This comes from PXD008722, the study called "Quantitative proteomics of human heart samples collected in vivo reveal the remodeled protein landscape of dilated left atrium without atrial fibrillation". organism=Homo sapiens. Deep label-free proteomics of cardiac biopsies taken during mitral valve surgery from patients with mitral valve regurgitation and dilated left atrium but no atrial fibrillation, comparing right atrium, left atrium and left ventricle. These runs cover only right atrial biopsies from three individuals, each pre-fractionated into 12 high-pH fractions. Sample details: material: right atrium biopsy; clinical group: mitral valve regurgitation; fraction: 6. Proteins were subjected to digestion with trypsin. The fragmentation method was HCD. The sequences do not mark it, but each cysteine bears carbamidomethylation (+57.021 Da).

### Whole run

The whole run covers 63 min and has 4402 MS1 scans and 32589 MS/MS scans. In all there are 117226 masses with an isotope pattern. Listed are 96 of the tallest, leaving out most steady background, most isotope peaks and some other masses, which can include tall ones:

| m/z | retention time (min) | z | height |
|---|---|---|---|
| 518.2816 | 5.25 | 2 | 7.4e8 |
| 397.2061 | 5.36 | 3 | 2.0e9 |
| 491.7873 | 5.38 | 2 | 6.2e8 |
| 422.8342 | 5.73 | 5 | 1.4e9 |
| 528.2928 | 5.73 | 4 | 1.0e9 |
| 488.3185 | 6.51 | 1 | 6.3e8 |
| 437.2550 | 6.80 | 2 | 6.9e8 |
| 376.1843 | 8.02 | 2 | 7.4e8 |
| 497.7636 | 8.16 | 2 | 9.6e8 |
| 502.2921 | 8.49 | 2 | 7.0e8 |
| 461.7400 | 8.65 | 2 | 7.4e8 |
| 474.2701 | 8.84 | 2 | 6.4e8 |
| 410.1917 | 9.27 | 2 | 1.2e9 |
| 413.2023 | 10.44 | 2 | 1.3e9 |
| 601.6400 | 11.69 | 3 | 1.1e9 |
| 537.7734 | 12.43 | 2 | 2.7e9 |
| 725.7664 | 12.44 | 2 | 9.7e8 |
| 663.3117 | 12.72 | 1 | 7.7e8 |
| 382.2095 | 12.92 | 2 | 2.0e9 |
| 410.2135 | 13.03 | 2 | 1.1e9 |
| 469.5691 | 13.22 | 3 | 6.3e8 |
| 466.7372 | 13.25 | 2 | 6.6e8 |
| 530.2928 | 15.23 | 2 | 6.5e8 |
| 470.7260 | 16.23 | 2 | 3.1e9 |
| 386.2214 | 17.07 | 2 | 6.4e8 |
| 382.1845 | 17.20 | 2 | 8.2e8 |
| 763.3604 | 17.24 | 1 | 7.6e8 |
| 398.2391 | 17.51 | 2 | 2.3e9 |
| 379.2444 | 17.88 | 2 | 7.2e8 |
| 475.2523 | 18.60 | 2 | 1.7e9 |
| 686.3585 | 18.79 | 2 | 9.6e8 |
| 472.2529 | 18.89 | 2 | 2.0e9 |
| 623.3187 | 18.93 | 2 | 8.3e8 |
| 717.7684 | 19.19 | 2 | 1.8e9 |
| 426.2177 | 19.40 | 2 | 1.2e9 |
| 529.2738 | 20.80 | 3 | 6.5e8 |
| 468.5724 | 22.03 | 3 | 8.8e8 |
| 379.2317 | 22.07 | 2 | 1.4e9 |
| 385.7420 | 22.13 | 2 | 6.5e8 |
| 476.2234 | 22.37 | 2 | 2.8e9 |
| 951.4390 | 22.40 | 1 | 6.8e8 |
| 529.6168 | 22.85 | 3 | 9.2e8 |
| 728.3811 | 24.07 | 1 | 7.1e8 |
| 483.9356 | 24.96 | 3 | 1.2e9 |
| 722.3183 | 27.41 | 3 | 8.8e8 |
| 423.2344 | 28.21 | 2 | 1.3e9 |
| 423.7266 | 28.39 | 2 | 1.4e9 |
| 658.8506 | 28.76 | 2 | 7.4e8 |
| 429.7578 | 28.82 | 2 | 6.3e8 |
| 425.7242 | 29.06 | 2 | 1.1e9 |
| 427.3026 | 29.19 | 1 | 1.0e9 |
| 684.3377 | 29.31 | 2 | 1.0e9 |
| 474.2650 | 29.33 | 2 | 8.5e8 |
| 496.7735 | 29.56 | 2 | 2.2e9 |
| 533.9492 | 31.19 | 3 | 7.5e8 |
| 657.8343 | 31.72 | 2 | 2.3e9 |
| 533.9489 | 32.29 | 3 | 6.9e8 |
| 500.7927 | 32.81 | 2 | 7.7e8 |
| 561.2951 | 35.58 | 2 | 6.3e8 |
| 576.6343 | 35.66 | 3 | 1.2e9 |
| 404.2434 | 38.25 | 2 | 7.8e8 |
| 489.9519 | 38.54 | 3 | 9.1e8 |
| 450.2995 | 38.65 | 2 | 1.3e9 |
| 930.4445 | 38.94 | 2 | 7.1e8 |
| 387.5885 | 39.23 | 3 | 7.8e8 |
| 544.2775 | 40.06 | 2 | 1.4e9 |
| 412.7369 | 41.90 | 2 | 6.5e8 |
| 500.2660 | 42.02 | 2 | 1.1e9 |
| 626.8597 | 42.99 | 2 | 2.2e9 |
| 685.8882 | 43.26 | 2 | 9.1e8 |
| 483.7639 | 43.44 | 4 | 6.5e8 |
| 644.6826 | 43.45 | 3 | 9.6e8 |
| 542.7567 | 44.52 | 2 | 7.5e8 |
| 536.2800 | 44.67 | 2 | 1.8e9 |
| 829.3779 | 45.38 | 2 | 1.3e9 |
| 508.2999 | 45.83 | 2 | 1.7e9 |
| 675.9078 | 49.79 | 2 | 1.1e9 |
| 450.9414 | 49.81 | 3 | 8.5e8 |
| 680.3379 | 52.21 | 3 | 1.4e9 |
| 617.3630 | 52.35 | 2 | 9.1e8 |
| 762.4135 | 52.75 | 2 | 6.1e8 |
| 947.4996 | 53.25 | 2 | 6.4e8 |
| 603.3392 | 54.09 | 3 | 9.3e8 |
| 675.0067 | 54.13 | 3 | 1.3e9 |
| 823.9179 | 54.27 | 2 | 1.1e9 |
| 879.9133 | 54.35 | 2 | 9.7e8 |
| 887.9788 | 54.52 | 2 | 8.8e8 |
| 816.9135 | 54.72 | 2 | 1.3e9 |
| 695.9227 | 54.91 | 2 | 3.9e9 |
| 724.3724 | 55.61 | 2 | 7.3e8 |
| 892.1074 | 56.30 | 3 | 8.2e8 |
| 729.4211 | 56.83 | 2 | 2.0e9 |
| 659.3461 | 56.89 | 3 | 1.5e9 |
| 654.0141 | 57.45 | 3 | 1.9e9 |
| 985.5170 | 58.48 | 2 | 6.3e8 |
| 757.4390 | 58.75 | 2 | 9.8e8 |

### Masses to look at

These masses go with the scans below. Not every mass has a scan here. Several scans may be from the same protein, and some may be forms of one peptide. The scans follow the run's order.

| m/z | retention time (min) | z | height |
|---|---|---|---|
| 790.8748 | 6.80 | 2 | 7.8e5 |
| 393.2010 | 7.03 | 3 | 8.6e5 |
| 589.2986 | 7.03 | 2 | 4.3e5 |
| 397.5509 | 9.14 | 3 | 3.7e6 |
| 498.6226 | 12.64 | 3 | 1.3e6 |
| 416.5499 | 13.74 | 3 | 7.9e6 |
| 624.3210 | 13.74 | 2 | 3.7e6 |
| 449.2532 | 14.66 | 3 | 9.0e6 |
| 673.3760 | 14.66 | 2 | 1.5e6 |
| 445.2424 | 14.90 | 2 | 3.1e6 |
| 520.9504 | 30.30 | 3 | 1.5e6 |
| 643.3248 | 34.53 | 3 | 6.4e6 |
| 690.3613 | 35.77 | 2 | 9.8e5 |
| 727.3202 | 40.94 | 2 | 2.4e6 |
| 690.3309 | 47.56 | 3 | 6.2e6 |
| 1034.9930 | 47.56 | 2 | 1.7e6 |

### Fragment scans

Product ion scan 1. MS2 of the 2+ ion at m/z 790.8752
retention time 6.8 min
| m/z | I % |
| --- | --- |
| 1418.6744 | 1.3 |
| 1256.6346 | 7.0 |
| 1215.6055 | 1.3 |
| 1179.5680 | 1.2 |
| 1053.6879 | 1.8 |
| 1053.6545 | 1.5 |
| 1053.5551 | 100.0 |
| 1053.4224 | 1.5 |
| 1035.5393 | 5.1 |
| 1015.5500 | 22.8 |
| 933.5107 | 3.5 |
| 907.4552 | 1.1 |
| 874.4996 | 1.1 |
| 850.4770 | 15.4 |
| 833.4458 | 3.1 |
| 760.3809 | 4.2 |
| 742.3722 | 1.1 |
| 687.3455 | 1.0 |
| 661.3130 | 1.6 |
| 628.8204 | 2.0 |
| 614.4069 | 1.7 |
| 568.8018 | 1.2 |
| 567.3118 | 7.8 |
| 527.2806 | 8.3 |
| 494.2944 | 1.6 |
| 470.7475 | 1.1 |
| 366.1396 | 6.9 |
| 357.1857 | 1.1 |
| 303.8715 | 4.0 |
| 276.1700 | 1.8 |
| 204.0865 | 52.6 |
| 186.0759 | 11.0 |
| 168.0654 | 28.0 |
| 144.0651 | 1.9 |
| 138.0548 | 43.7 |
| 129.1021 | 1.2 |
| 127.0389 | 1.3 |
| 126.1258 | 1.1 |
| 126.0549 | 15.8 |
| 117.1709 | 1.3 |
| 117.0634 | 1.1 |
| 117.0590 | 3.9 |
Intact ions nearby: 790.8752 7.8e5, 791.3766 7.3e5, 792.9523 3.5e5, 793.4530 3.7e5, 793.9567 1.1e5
Assignments: nothing assigned
Top hit: none found

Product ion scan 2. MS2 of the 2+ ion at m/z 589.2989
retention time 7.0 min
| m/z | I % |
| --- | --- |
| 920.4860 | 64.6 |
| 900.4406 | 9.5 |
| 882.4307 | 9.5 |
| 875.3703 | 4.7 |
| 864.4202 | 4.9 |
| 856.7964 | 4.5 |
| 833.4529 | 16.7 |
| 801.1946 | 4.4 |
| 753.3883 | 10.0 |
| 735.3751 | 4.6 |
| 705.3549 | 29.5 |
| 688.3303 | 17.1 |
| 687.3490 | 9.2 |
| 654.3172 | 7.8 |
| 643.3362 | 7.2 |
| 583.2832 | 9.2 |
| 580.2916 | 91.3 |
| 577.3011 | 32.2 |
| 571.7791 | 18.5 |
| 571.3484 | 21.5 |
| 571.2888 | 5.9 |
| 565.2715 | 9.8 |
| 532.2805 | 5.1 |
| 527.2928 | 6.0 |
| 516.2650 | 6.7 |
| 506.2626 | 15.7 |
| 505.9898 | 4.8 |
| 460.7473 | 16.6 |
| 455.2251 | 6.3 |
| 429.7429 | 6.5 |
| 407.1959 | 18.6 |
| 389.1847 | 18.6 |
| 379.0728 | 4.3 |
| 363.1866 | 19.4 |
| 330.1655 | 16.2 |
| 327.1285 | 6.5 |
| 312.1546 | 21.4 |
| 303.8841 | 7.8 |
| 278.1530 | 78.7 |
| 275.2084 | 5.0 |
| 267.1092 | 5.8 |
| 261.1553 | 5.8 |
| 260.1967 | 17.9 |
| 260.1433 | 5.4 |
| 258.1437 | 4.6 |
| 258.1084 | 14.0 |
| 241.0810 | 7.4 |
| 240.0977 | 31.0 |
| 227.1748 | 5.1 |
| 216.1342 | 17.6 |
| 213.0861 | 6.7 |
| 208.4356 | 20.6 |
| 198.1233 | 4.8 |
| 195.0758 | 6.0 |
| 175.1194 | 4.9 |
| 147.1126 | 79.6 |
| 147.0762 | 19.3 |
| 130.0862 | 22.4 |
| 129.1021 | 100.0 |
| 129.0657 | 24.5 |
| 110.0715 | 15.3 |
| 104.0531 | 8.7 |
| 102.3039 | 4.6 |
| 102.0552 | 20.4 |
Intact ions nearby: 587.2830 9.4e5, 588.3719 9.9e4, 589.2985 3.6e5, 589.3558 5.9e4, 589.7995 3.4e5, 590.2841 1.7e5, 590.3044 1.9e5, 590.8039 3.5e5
Assignments: {"y1 +K": 147.1126, "y2 +M": 278.1530, "y3 +E": 407.1959, "y4 +V": 506.2626, "y5 +A": 577.3011, "y6 +Q": 705.3549, "y7 +K": 833.4529, "y8 +S": 920.4860, "y8^2": 460.7473, "b2 +EQ": 258.1084, "b8": 900.4406, "y1-18": 129.1021, "y1-17": 130.0862, "y2-18": 260.1433, "y3-18": 389.1847, "y6-18": 687.3490, "y6-17": 688.3303, "y9-17^2": 516.2650, "b2-18": 240.0977, "b2-17": 241.0810, "b3-18": 327.1285, "b4-18": 455.2251, "b5-18": 583.2832, "b6-18": 654.3172, "b7-18": 753.3883, "b8-18": 882.4307, "a1": 102.0552, "p-18^2": 580.2916, "internal SK-18": 198.1233, "internal SK": 216.1342, "imm(M)": 104.0531}
Top hit: EQSKQAVEMK, 0.99

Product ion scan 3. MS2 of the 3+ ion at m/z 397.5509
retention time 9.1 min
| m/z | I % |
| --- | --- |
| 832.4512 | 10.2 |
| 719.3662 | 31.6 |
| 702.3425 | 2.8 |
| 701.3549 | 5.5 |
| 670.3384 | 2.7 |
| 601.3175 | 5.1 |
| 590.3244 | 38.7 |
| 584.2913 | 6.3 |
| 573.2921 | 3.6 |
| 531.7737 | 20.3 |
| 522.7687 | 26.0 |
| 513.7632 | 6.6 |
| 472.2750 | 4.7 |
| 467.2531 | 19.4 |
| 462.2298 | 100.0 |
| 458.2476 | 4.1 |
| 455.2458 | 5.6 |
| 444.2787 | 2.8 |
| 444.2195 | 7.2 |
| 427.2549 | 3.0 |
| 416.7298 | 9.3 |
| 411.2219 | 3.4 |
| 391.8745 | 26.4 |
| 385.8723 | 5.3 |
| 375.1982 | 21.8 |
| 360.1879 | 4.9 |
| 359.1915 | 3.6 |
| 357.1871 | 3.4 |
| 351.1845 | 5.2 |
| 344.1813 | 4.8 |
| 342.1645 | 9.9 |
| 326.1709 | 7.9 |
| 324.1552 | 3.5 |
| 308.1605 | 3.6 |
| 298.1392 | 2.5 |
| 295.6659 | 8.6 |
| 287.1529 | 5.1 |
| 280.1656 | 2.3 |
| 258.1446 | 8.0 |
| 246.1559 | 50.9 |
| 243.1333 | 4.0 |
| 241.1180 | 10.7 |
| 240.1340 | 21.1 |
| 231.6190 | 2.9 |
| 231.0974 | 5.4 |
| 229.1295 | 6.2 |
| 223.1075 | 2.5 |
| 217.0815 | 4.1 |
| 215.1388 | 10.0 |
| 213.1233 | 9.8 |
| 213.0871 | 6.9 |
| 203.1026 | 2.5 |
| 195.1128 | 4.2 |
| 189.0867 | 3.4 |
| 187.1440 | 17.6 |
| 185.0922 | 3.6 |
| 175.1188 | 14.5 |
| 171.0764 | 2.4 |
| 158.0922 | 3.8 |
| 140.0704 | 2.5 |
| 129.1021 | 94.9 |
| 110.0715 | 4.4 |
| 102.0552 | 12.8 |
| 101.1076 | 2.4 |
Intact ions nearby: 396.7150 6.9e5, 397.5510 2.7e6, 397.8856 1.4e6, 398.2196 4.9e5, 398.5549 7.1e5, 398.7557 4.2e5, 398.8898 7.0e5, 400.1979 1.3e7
Assignments: {"y1 +R": 175.1188, "y5": 590.3244, "y5^2": 295.6659, "y6 +E": 719.3662, "y6^2": 360.1879, "y7 +L": 832.4512, "y7^2": 416.7298, "y8^2 +T": 467.2531, "b2 +EK": 258.1446, "b3 +T": 359.1915, "b4 +L": 472.2750, "b5 +E": 601.3175, "y1-17": 158.0922, "y5-17": 573.2921, "y5-17^2": 287.1529, "y6-18": 701.3549, "y6-17": 702.3425, "y6-18^2": 351.1845, "y8-18^2": 458.2476, "b2-18": 240.1340, "b2-17": 241.1180, "b3-17": 342.1645, "b4-17": 455.2458, "b5-17": 584.2913, "a1": 102.0552, "a4": 444.2787, "p-17^3": 391.8745, "internal TLE-18": 326.1709, "internal TLE": 344.1813, "imm(K)": 101.1076}
Top hit: EKTLEAEKSR, 0.75 / KETLEAEKSR, 0.25
The peaks leave doubt about the order of one residue pair.

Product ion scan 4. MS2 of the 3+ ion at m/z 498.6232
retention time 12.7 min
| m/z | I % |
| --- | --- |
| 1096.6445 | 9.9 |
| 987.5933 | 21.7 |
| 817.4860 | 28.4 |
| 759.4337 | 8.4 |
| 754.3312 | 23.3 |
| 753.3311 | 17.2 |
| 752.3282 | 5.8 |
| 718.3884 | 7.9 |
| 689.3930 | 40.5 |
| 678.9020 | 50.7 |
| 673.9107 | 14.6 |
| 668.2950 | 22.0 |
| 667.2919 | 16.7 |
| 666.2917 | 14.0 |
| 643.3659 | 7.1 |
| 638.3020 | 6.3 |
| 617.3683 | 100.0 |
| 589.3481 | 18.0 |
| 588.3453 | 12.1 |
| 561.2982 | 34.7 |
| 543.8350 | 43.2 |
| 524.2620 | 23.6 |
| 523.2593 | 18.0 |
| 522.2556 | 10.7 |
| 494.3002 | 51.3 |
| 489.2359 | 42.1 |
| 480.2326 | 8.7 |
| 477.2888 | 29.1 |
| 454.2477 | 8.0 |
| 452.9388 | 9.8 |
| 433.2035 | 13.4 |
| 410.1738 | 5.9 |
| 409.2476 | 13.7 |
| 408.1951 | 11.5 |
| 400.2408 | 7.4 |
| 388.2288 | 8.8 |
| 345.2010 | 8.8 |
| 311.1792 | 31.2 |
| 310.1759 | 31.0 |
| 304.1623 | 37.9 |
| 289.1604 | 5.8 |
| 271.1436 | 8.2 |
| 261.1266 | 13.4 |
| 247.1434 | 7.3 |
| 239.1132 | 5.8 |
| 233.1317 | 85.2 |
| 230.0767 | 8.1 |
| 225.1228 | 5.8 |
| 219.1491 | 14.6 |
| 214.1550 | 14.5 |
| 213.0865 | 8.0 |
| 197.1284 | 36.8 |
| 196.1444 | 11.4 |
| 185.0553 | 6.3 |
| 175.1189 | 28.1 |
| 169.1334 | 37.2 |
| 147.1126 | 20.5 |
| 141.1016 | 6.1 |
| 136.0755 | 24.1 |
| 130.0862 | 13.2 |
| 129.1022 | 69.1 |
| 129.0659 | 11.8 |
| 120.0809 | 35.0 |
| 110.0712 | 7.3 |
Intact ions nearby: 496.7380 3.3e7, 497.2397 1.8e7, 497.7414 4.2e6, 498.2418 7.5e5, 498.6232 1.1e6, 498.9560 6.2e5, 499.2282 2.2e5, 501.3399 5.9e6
Assignments: nothing assigned
Top hit: unknown

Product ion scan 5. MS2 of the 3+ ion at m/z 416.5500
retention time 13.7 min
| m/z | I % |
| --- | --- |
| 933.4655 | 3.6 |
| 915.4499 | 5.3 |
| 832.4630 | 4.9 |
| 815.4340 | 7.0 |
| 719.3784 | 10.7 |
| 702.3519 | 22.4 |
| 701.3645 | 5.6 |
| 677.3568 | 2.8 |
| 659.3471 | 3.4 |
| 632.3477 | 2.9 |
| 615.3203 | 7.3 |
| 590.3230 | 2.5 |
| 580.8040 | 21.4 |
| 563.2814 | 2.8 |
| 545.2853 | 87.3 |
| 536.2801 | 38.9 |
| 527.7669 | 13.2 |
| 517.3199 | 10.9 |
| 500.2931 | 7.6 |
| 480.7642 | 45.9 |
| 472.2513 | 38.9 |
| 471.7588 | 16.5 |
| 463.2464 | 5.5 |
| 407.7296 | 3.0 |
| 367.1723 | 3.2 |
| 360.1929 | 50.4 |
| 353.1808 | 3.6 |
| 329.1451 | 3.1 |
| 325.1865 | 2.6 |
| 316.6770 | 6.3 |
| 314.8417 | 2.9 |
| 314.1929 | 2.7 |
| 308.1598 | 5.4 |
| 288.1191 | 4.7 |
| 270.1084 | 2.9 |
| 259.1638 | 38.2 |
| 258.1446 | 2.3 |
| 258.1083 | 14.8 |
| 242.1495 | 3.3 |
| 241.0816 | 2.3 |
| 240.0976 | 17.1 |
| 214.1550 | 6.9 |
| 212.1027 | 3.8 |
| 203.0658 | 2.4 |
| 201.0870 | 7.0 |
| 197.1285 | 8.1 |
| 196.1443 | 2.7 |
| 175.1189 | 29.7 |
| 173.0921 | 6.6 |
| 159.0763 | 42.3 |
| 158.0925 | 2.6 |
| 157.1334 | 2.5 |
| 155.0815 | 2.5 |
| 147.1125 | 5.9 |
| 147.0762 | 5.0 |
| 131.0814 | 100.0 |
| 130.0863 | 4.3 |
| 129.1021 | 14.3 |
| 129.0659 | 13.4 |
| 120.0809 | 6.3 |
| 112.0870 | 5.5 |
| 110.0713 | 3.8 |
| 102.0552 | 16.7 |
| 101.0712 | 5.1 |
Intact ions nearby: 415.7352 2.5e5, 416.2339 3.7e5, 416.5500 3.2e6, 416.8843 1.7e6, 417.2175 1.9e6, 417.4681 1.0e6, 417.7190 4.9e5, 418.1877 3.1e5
Assignments: {"y1 +R": 175.1189, "y4 +SVR": 517.3199, "y4^2": 259.1638, "y5 +D": 632.3477, "y5^2": 316.6770, "y6 +S": 719.3784, "y6^2": 360.1929, "y7 +I": 832.4630, "y8^2 +Q": 480.7642, "y9^2 +E": 545.2853, "y10^2 +A": 580.8040, "b2 +SA": 159.0763, "b3 +E": 288.1191, "y1-17": 158.0925, "y2-17": 314.1929, "y4-17": 500.2931, "y5-17": 615.3203, "y6-18": 701.3645, "y6-17": 702.3519, "y7-17": 815.4340, "y7-18^2": 407.7296, "y8-18^2": 471.7588, "y8-17^2": 472.2513, "y9-18^2": 536.2801, "b3-18": 270.1084, "a2": 131.0814, "internal AE-28": 173.0921, "internal AE": 201.0870, "internal SD": 203.0658, "internal QI-28": 214.1550, "internal EQ-18": 240.0976, "internal QI": 242.1495, "internal EQ": 258.1083, "internal AEQ": 329.1451, "imm(Q)": 101.0712, "imm(E)": 102.0552, "imm(R-17)": 112.0870}
Top hit: SAEQISDSVRR, 0.99

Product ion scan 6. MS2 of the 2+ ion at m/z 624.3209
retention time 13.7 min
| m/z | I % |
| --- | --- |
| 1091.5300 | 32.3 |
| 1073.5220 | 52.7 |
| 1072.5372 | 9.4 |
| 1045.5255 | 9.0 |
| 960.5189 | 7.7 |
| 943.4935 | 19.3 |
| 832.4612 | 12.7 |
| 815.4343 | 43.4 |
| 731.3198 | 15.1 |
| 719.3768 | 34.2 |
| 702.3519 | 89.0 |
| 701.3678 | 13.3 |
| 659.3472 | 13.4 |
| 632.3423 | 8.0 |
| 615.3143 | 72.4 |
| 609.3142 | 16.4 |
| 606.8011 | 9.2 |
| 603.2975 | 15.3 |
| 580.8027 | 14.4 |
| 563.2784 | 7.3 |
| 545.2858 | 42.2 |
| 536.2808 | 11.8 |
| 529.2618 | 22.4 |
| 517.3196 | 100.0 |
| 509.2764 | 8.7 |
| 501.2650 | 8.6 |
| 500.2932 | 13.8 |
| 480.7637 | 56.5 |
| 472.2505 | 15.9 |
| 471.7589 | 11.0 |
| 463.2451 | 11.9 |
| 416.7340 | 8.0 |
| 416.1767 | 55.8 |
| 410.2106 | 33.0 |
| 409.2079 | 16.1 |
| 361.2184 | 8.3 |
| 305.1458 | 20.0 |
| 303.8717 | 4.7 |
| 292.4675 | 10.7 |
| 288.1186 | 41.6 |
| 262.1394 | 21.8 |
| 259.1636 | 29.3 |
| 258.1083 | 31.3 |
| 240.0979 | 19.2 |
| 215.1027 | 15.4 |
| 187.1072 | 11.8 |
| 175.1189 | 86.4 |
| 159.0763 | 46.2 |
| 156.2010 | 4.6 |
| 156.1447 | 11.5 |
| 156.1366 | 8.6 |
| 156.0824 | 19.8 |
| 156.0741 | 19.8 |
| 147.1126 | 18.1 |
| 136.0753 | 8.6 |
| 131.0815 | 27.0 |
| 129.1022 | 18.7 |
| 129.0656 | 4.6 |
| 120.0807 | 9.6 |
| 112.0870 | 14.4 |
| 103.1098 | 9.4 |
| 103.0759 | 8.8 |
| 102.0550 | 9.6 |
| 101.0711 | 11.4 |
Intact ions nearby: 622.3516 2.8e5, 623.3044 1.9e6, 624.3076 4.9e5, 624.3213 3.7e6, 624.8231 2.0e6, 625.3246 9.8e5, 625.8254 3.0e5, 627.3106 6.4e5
Same neutral mass as scan 5, at another charge and at about the same time. Shared peaks include scan 5's y1, y4, y5, y6, y7, y8^2, y9^2 and y10^2.
Assignments: {"y1 +R": 175.1189, "y4 +SVR": 517.3196, "y5 +D": 632.3423, "y6 +S": 719.3768, "y7 +I": 832.4612, "y7^2": 416.7340, "y8 +Q": 960.5189, "y8^2": 480.7637, "y9^2 +E": 545.2858, "y10^2 +A": 580.8027, "b2 +SA": 159.0763, "b3 +E": 288.1186, "b4 +Q": 416.1767, "b5 +I": 529.2618, "b7 +SD": 731.3198, "b10 +SVR": 1073.5220, "y4-17": 500.2932, "y6-18": 701.3678, "y6-17": 702.3519, "y7-17": 815.4343, "y8-17": 943.4935, "y8-18^2": 471.7589, "y8-17^2": 472.2505, "y9-17": 1072.5372, "y9-18^2": 536.2808, "a2": 131.0815, "a5": 501.2650, "a10": 1045.5255, "p-18^2": 615.3143, "internal SV": 187.1072, "internal EQ-18": 240.0979, "internal EQ": 258.1083, "imm(Q)": 101.0711, "imm(E)": 102.0550, "imm(R-17)": 112.0870}
Top hit: SAEQISDSVRR, 0.99

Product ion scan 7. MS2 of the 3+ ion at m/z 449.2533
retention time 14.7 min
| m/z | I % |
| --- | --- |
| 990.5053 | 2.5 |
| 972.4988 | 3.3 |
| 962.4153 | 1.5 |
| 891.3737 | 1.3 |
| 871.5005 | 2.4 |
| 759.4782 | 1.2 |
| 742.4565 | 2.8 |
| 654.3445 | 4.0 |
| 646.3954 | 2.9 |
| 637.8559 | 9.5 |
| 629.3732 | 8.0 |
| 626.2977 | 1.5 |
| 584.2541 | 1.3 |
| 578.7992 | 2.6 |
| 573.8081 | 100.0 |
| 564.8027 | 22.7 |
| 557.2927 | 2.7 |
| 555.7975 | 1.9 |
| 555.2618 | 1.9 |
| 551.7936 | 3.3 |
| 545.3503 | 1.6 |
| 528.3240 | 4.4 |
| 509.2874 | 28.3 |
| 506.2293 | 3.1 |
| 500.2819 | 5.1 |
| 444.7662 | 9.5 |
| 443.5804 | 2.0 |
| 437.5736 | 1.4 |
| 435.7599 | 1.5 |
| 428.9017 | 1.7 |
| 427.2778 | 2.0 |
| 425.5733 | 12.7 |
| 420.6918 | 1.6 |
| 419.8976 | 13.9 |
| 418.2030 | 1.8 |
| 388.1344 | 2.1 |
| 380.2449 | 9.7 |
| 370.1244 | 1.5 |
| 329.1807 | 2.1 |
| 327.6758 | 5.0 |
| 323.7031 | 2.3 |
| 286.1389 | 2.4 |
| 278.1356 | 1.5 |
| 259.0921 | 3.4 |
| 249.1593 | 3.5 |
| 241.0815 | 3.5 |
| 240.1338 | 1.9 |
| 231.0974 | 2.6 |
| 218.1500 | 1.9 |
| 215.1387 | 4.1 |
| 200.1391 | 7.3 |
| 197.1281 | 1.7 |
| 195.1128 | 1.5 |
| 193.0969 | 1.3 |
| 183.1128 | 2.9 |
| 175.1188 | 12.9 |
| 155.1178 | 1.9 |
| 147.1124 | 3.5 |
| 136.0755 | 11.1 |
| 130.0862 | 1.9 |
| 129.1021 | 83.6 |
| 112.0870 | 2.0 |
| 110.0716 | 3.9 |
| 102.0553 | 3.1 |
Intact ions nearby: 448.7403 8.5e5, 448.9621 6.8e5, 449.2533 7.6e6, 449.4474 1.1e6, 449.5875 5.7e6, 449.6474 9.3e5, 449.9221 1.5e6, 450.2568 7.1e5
Assignments: {"y1 +R": 175.1188, "y4 +TLR": 545.3503, "y5 +T": 646.3954, "y5^2": 323.7031, "y6 +L": 759.4782, "y6^2": 380.2449, "y7^2 +E": 444.7662, "y8^2 +E": 509.2874, "y9^2 +E": 573.8081, "y10^2 +K": 637.8559, "y10^3": 425.5733, "b2 +AK": 200.1391, "b3 +E": 329.1807, "y3-17": 427.2778, "y4-17": 528.3240, "y5-17": 629.3732, "y6-17": 742.4565, "y7-17": 871.5005, "y7-18^2": 435.7599, "y8-18^2": 500.2819, "y9-18^2": 564.8027, "b2-17": 183.1128, "p-17^3": 443.5804, "internal LT-18": 197.1281, "internal LT": 215.1387, "internal EE-28": 231.0974, "internal EE-18": 241.0815, "internal EE": 259.0921, "internal EEE-18": 370.1244, "internal EEE": 388.1344, "imm(E)": 102.0553, "imm(R-17)": 112.0870}
Top hit: AKEEELTTLRR, 0.99

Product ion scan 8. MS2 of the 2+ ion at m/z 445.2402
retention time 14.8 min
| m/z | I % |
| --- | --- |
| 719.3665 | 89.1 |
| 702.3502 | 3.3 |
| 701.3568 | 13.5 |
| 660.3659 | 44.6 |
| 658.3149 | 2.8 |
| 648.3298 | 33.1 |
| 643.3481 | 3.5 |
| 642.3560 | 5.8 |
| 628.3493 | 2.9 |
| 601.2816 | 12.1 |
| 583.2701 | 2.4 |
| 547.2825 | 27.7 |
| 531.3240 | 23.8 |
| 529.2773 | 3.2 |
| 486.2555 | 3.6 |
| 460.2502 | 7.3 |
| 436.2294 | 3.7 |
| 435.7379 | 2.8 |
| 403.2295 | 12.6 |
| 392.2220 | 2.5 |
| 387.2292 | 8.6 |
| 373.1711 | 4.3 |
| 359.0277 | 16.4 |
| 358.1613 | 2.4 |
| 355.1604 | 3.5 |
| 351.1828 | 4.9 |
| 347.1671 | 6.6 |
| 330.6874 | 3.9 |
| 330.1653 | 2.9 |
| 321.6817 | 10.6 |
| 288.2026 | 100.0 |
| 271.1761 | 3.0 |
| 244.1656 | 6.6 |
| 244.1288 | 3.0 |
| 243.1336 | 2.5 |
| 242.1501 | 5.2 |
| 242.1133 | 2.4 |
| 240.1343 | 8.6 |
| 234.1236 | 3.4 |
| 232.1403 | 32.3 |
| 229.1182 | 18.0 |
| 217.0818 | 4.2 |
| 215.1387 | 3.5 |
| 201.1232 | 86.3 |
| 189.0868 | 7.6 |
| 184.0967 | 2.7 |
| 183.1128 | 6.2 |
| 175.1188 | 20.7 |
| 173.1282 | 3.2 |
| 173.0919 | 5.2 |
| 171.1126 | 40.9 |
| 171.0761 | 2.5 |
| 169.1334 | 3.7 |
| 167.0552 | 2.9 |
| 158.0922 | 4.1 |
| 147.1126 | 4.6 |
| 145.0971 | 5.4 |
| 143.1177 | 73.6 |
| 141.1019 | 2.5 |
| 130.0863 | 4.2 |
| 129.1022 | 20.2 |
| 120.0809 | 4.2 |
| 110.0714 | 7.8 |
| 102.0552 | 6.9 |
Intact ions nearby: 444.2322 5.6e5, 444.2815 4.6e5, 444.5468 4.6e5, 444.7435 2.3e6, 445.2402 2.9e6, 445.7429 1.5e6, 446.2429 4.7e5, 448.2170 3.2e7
Assignments: {"y1 +R": 175.1188, "y2 +G": 232.1403, "y3 +D": 347.1671, "y4 +L": 460.2502, "y5 +S": 547.2825, "y6 +T": 648.3298, "y7 +A": 719.3665, "b2 +AV": 171.1126, "b3 +A": 242.1501, "y1-17": 158.0922, "y5-18": 529.2773, "y7-18": 701.3568, "y7-18^2": 351.1828, "a2": 143.1177, "internal AT-28": 145.0971, "internal TS-18": 171.0761, "internal AT": 173.0919, "internal SL-28": 173.1282, "internal SL-18": 183.1128, "internal TS": 189.0868, "internal SL": 201.1232, "internal LD": 229.1182, "internal SLDG": 373.1711}
Top hit: AVATSLDGR, 0.99

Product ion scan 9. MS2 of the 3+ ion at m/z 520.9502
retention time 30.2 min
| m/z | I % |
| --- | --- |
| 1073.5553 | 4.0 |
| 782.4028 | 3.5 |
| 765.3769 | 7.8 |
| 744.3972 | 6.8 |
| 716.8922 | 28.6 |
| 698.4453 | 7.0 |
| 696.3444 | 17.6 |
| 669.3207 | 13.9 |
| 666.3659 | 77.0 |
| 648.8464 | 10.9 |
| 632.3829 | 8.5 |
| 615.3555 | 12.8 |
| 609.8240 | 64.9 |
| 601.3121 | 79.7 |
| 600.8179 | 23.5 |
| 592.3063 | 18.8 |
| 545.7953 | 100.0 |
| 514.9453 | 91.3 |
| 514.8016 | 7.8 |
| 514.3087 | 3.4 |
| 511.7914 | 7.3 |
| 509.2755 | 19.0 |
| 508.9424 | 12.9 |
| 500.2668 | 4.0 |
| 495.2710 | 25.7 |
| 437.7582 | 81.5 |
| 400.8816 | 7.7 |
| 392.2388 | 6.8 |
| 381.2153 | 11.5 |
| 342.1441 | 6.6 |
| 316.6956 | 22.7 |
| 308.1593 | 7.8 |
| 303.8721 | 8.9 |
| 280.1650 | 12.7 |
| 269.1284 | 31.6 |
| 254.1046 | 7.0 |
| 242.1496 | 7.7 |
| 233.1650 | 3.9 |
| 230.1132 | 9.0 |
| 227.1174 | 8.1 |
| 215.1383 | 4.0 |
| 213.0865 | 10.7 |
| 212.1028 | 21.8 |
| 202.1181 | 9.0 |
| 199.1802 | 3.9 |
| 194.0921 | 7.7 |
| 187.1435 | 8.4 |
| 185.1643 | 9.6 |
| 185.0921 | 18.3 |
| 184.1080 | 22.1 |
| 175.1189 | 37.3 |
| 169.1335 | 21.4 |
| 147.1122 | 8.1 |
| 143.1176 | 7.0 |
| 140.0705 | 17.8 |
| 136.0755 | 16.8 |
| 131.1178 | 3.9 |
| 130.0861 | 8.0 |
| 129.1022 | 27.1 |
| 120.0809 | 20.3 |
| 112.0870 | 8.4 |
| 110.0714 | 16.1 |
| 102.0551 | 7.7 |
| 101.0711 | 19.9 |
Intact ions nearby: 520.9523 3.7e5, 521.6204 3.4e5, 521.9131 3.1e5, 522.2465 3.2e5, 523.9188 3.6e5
Assignments: {"y1 +R": 175.1189, "y5": 632.3829, "y5^2": 316.6956, "y6^2 +E": 381.2153, "y7^2 +L": 437.7582, "y8^2 +D": 495.2710, "y9^2 +T": 545.7953, "y10^2 +Q": 609.8240, "y11^2 +L": 666.3659, "y12^2 +T": 716.8922, "b2 +QT": 230.1132, "y4-17": 514.3087, "y5-17": 615.3555, "y6-17": 744.3972, "y9-17": 1073.5553, "y10-18^2": 600.8179, "y10-17^2": 601.3121, "b2-18": 212.1028, "b2-17": 213.0865, "b6-18": 669.3207, "b7-18": 782.4028, "a1": 101.0711, "a2": 202.1181, "p-18^3": 514.9453, "internal TL-28": 187.1435, "internal TL": 215.1383, "internal LQ": 242.1496, "imm(E)": 102.0551, "imm(R-17)": 112.0870}
Top hit: QTLQTDLETSIRR, 0.99

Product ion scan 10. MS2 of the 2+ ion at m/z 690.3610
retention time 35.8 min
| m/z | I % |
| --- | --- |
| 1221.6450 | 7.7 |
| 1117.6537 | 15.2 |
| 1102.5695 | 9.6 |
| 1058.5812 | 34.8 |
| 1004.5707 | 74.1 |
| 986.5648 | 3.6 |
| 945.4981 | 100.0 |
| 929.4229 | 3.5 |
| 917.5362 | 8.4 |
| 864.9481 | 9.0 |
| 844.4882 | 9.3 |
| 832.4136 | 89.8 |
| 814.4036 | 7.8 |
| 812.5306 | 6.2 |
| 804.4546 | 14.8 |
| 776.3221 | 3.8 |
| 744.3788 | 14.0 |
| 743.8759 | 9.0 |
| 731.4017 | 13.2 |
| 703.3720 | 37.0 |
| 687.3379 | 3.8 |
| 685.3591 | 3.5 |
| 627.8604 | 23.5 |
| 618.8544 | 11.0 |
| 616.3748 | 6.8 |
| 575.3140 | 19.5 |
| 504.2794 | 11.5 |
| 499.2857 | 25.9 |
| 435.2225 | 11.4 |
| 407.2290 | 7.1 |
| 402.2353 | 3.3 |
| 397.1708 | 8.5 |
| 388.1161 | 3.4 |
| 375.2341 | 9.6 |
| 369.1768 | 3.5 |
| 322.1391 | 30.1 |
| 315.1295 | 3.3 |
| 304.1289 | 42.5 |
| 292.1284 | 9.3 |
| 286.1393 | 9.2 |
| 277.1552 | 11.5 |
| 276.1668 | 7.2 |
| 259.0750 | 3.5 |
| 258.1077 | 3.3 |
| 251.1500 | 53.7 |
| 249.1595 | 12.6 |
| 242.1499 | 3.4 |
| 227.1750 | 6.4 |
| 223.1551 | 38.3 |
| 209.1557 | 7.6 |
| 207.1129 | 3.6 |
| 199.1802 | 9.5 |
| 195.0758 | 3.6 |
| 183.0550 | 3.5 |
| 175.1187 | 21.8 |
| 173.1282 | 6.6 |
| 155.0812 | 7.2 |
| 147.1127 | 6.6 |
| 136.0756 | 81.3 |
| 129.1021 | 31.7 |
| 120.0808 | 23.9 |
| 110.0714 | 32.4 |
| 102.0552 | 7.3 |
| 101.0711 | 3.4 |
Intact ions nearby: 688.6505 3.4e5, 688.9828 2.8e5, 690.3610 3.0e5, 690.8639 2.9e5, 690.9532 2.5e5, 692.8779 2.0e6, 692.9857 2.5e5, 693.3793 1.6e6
Assignments: {"y1 +R": 175.1187, "y2 +T": 276.1668, "y3 +V": 375.2341, "y4 +E": 504.2794, "y5 +A": 575.3140, "y6 +Q": 703.3720, "y7 +E": 832.4136, "y8 +L": 945.4981, "y9 +L": 1058.5812, "y10 +Y": 1221.6450, "b3 +ASY": 322.1391, "b4 +L": 435.2225, "y6-18": 685.3591, "y7-18": 814.4036, "b3-18": 304.1289, "a4": 407.2290, "internal LL-28": 199.1802, "internal LL": 227.1750, "internal YL-28": 249.1595, "internal EQ": 258.1077, "internal YL": 277.1552, "imm(Q)": 101.0711, "imm(E)": 102.0552, "imm(Y)": 136.0756}
Top hit: ASYLLEQAEVTR, 0.99

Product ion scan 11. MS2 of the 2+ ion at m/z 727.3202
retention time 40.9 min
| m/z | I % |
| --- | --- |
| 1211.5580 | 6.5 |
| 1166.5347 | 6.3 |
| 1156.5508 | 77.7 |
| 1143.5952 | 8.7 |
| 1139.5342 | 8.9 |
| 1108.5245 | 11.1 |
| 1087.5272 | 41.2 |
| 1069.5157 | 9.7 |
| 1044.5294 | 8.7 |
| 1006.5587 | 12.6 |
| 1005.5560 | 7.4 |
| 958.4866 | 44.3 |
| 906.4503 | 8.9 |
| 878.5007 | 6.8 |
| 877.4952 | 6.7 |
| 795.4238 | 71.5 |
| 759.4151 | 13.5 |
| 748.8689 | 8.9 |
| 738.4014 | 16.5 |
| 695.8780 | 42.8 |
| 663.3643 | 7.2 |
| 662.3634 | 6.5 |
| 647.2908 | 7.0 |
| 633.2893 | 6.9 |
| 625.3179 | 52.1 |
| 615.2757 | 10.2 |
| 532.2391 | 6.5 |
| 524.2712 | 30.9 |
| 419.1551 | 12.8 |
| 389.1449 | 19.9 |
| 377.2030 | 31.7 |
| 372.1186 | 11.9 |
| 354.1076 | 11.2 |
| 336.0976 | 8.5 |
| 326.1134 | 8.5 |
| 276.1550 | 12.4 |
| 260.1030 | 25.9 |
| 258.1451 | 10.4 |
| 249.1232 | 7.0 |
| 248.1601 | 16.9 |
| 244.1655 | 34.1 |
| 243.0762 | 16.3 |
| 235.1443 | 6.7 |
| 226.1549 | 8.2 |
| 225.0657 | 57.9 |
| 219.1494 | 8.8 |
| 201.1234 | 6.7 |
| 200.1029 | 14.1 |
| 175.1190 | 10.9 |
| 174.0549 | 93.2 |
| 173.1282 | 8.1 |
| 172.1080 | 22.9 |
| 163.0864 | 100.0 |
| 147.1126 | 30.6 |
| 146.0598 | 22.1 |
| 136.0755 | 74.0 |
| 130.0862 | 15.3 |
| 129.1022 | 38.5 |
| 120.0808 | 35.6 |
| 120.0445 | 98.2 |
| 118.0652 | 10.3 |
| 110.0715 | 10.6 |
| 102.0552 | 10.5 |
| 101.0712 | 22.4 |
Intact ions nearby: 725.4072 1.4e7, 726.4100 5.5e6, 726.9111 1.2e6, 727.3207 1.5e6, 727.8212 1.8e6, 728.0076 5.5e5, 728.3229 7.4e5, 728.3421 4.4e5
Assignments: nothing assigned
Top hit: none found

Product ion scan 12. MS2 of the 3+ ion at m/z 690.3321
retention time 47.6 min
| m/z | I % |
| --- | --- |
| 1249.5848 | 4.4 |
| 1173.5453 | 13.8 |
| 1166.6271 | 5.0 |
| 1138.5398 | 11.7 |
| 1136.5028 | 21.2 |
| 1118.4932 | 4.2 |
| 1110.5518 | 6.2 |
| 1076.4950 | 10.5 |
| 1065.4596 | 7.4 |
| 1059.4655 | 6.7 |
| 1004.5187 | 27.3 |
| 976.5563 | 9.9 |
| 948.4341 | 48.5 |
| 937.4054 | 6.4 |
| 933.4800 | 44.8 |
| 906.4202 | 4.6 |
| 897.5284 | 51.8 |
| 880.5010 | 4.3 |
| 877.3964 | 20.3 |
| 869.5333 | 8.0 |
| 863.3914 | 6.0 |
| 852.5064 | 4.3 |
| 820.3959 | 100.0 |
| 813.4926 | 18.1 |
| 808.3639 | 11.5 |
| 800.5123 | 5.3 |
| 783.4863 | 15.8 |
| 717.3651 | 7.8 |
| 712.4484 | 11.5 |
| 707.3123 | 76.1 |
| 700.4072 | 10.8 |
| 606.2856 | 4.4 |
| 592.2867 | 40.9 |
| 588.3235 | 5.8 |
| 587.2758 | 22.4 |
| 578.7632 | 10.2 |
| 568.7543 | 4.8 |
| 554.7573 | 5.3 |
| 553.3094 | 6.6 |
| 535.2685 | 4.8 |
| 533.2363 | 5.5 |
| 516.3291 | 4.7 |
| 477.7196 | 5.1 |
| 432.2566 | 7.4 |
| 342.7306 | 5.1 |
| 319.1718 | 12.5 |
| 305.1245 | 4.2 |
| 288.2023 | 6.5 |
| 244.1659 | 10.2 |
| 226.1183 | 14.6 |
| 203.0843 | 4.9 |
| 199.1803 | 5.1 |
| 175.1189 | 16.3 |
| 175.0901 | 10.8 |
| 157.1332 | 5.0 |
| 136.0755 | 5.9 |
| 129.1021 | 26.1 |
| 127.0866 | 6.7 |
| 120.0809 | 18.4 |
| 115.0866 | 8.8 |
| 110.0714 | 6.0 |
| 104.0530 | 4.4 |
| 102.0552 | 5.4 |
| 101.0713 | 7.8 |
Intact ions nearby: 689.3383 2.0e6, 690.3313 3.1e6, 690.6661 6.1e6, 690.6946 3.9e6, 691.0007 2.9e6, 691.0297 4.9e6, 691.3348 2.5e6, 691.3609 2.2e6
Assignments: {"y1 +R": 175.1189, "y3 +GS": 319.1718, "y4 +L": 432.2566, "y6 +DC": 707.3123, "y7 +I": 820.3959, "y8 +I": 933.4800, "y9 +A": 1004.5187, "b2 +AM": 203.0843, "b5 +KGF": 535.2685, "b6 +G": 592.2867, "b8 +TD": 808.3639, "b9 +E": 937.4054, "b10 +Q": 1065.4596, "b10^2": 533.2363, "b11 +A": 1136.5028, "b11^2": 568.7543, "b12 +I": 1249.5848, "b11-18": 1118.4932, "a2": 175.0901, "imm(Q)": 101.0713, "imm(E)": 102.0552, "imm(M)": 104.0530, "imm(F)": 120.0809}
Top hit: AMKGFGTDEQAIIDCLGSR, 0.99

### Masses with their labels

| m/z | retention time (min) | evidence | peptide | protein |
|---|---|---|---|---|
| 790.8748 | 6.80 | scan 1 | unknown | - |
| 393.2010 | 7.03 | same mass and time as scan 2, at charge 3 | EQSKQAVEMK | HNRNPC |
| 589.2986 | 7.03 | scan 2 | EQSKQAVEMK | HNRNPC |
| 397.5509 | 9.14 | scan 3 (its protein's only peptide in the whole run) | EKTLEAEKSR (uncertain) | CGNL1, if the peptide is right (rests on one peptide) |
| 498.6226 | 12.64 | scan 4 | unknown | - |
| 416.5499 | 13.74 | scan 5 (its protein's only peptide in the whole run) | SAEQISDSVRR | SCO2 (rests on one peptide) |
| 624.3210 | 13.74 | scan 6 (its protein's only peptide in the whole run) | SAEQISDSVRR | SCO2 (rests on one peptide) |
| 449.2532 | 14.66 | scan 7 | AKEEELTTLRR | MYO18B |
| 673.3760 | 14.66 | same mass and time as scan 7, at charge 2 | AKEEELTTLRR | MYO18B |
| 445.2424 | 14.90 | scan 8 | AVATSLDGR | WNK2 |
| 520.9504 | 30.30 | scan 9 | QTLQTDLETSIRR | MYO18B |
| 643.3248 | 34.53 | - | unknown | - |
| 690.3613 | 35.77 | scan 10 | ASYLLEQAEVTR | LRRC14B |
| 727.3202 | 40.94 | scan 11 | unknown | - |
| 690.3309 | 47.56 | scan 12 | AMKGFGTDEQAIIDCLGSR | ANXA11 |
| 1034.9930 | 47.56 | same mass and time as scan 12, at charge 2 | AMKGFGTDEQAIIDCLGSR | ANXA11 |

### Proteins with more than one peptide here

- Scans 7 and 9: 2 peptides of Unconventional myosin-XVIIIb (MYO18B, Q8IUG5). These scans cover residues 1406-1416 and 2064-2076 of its 2567 residues.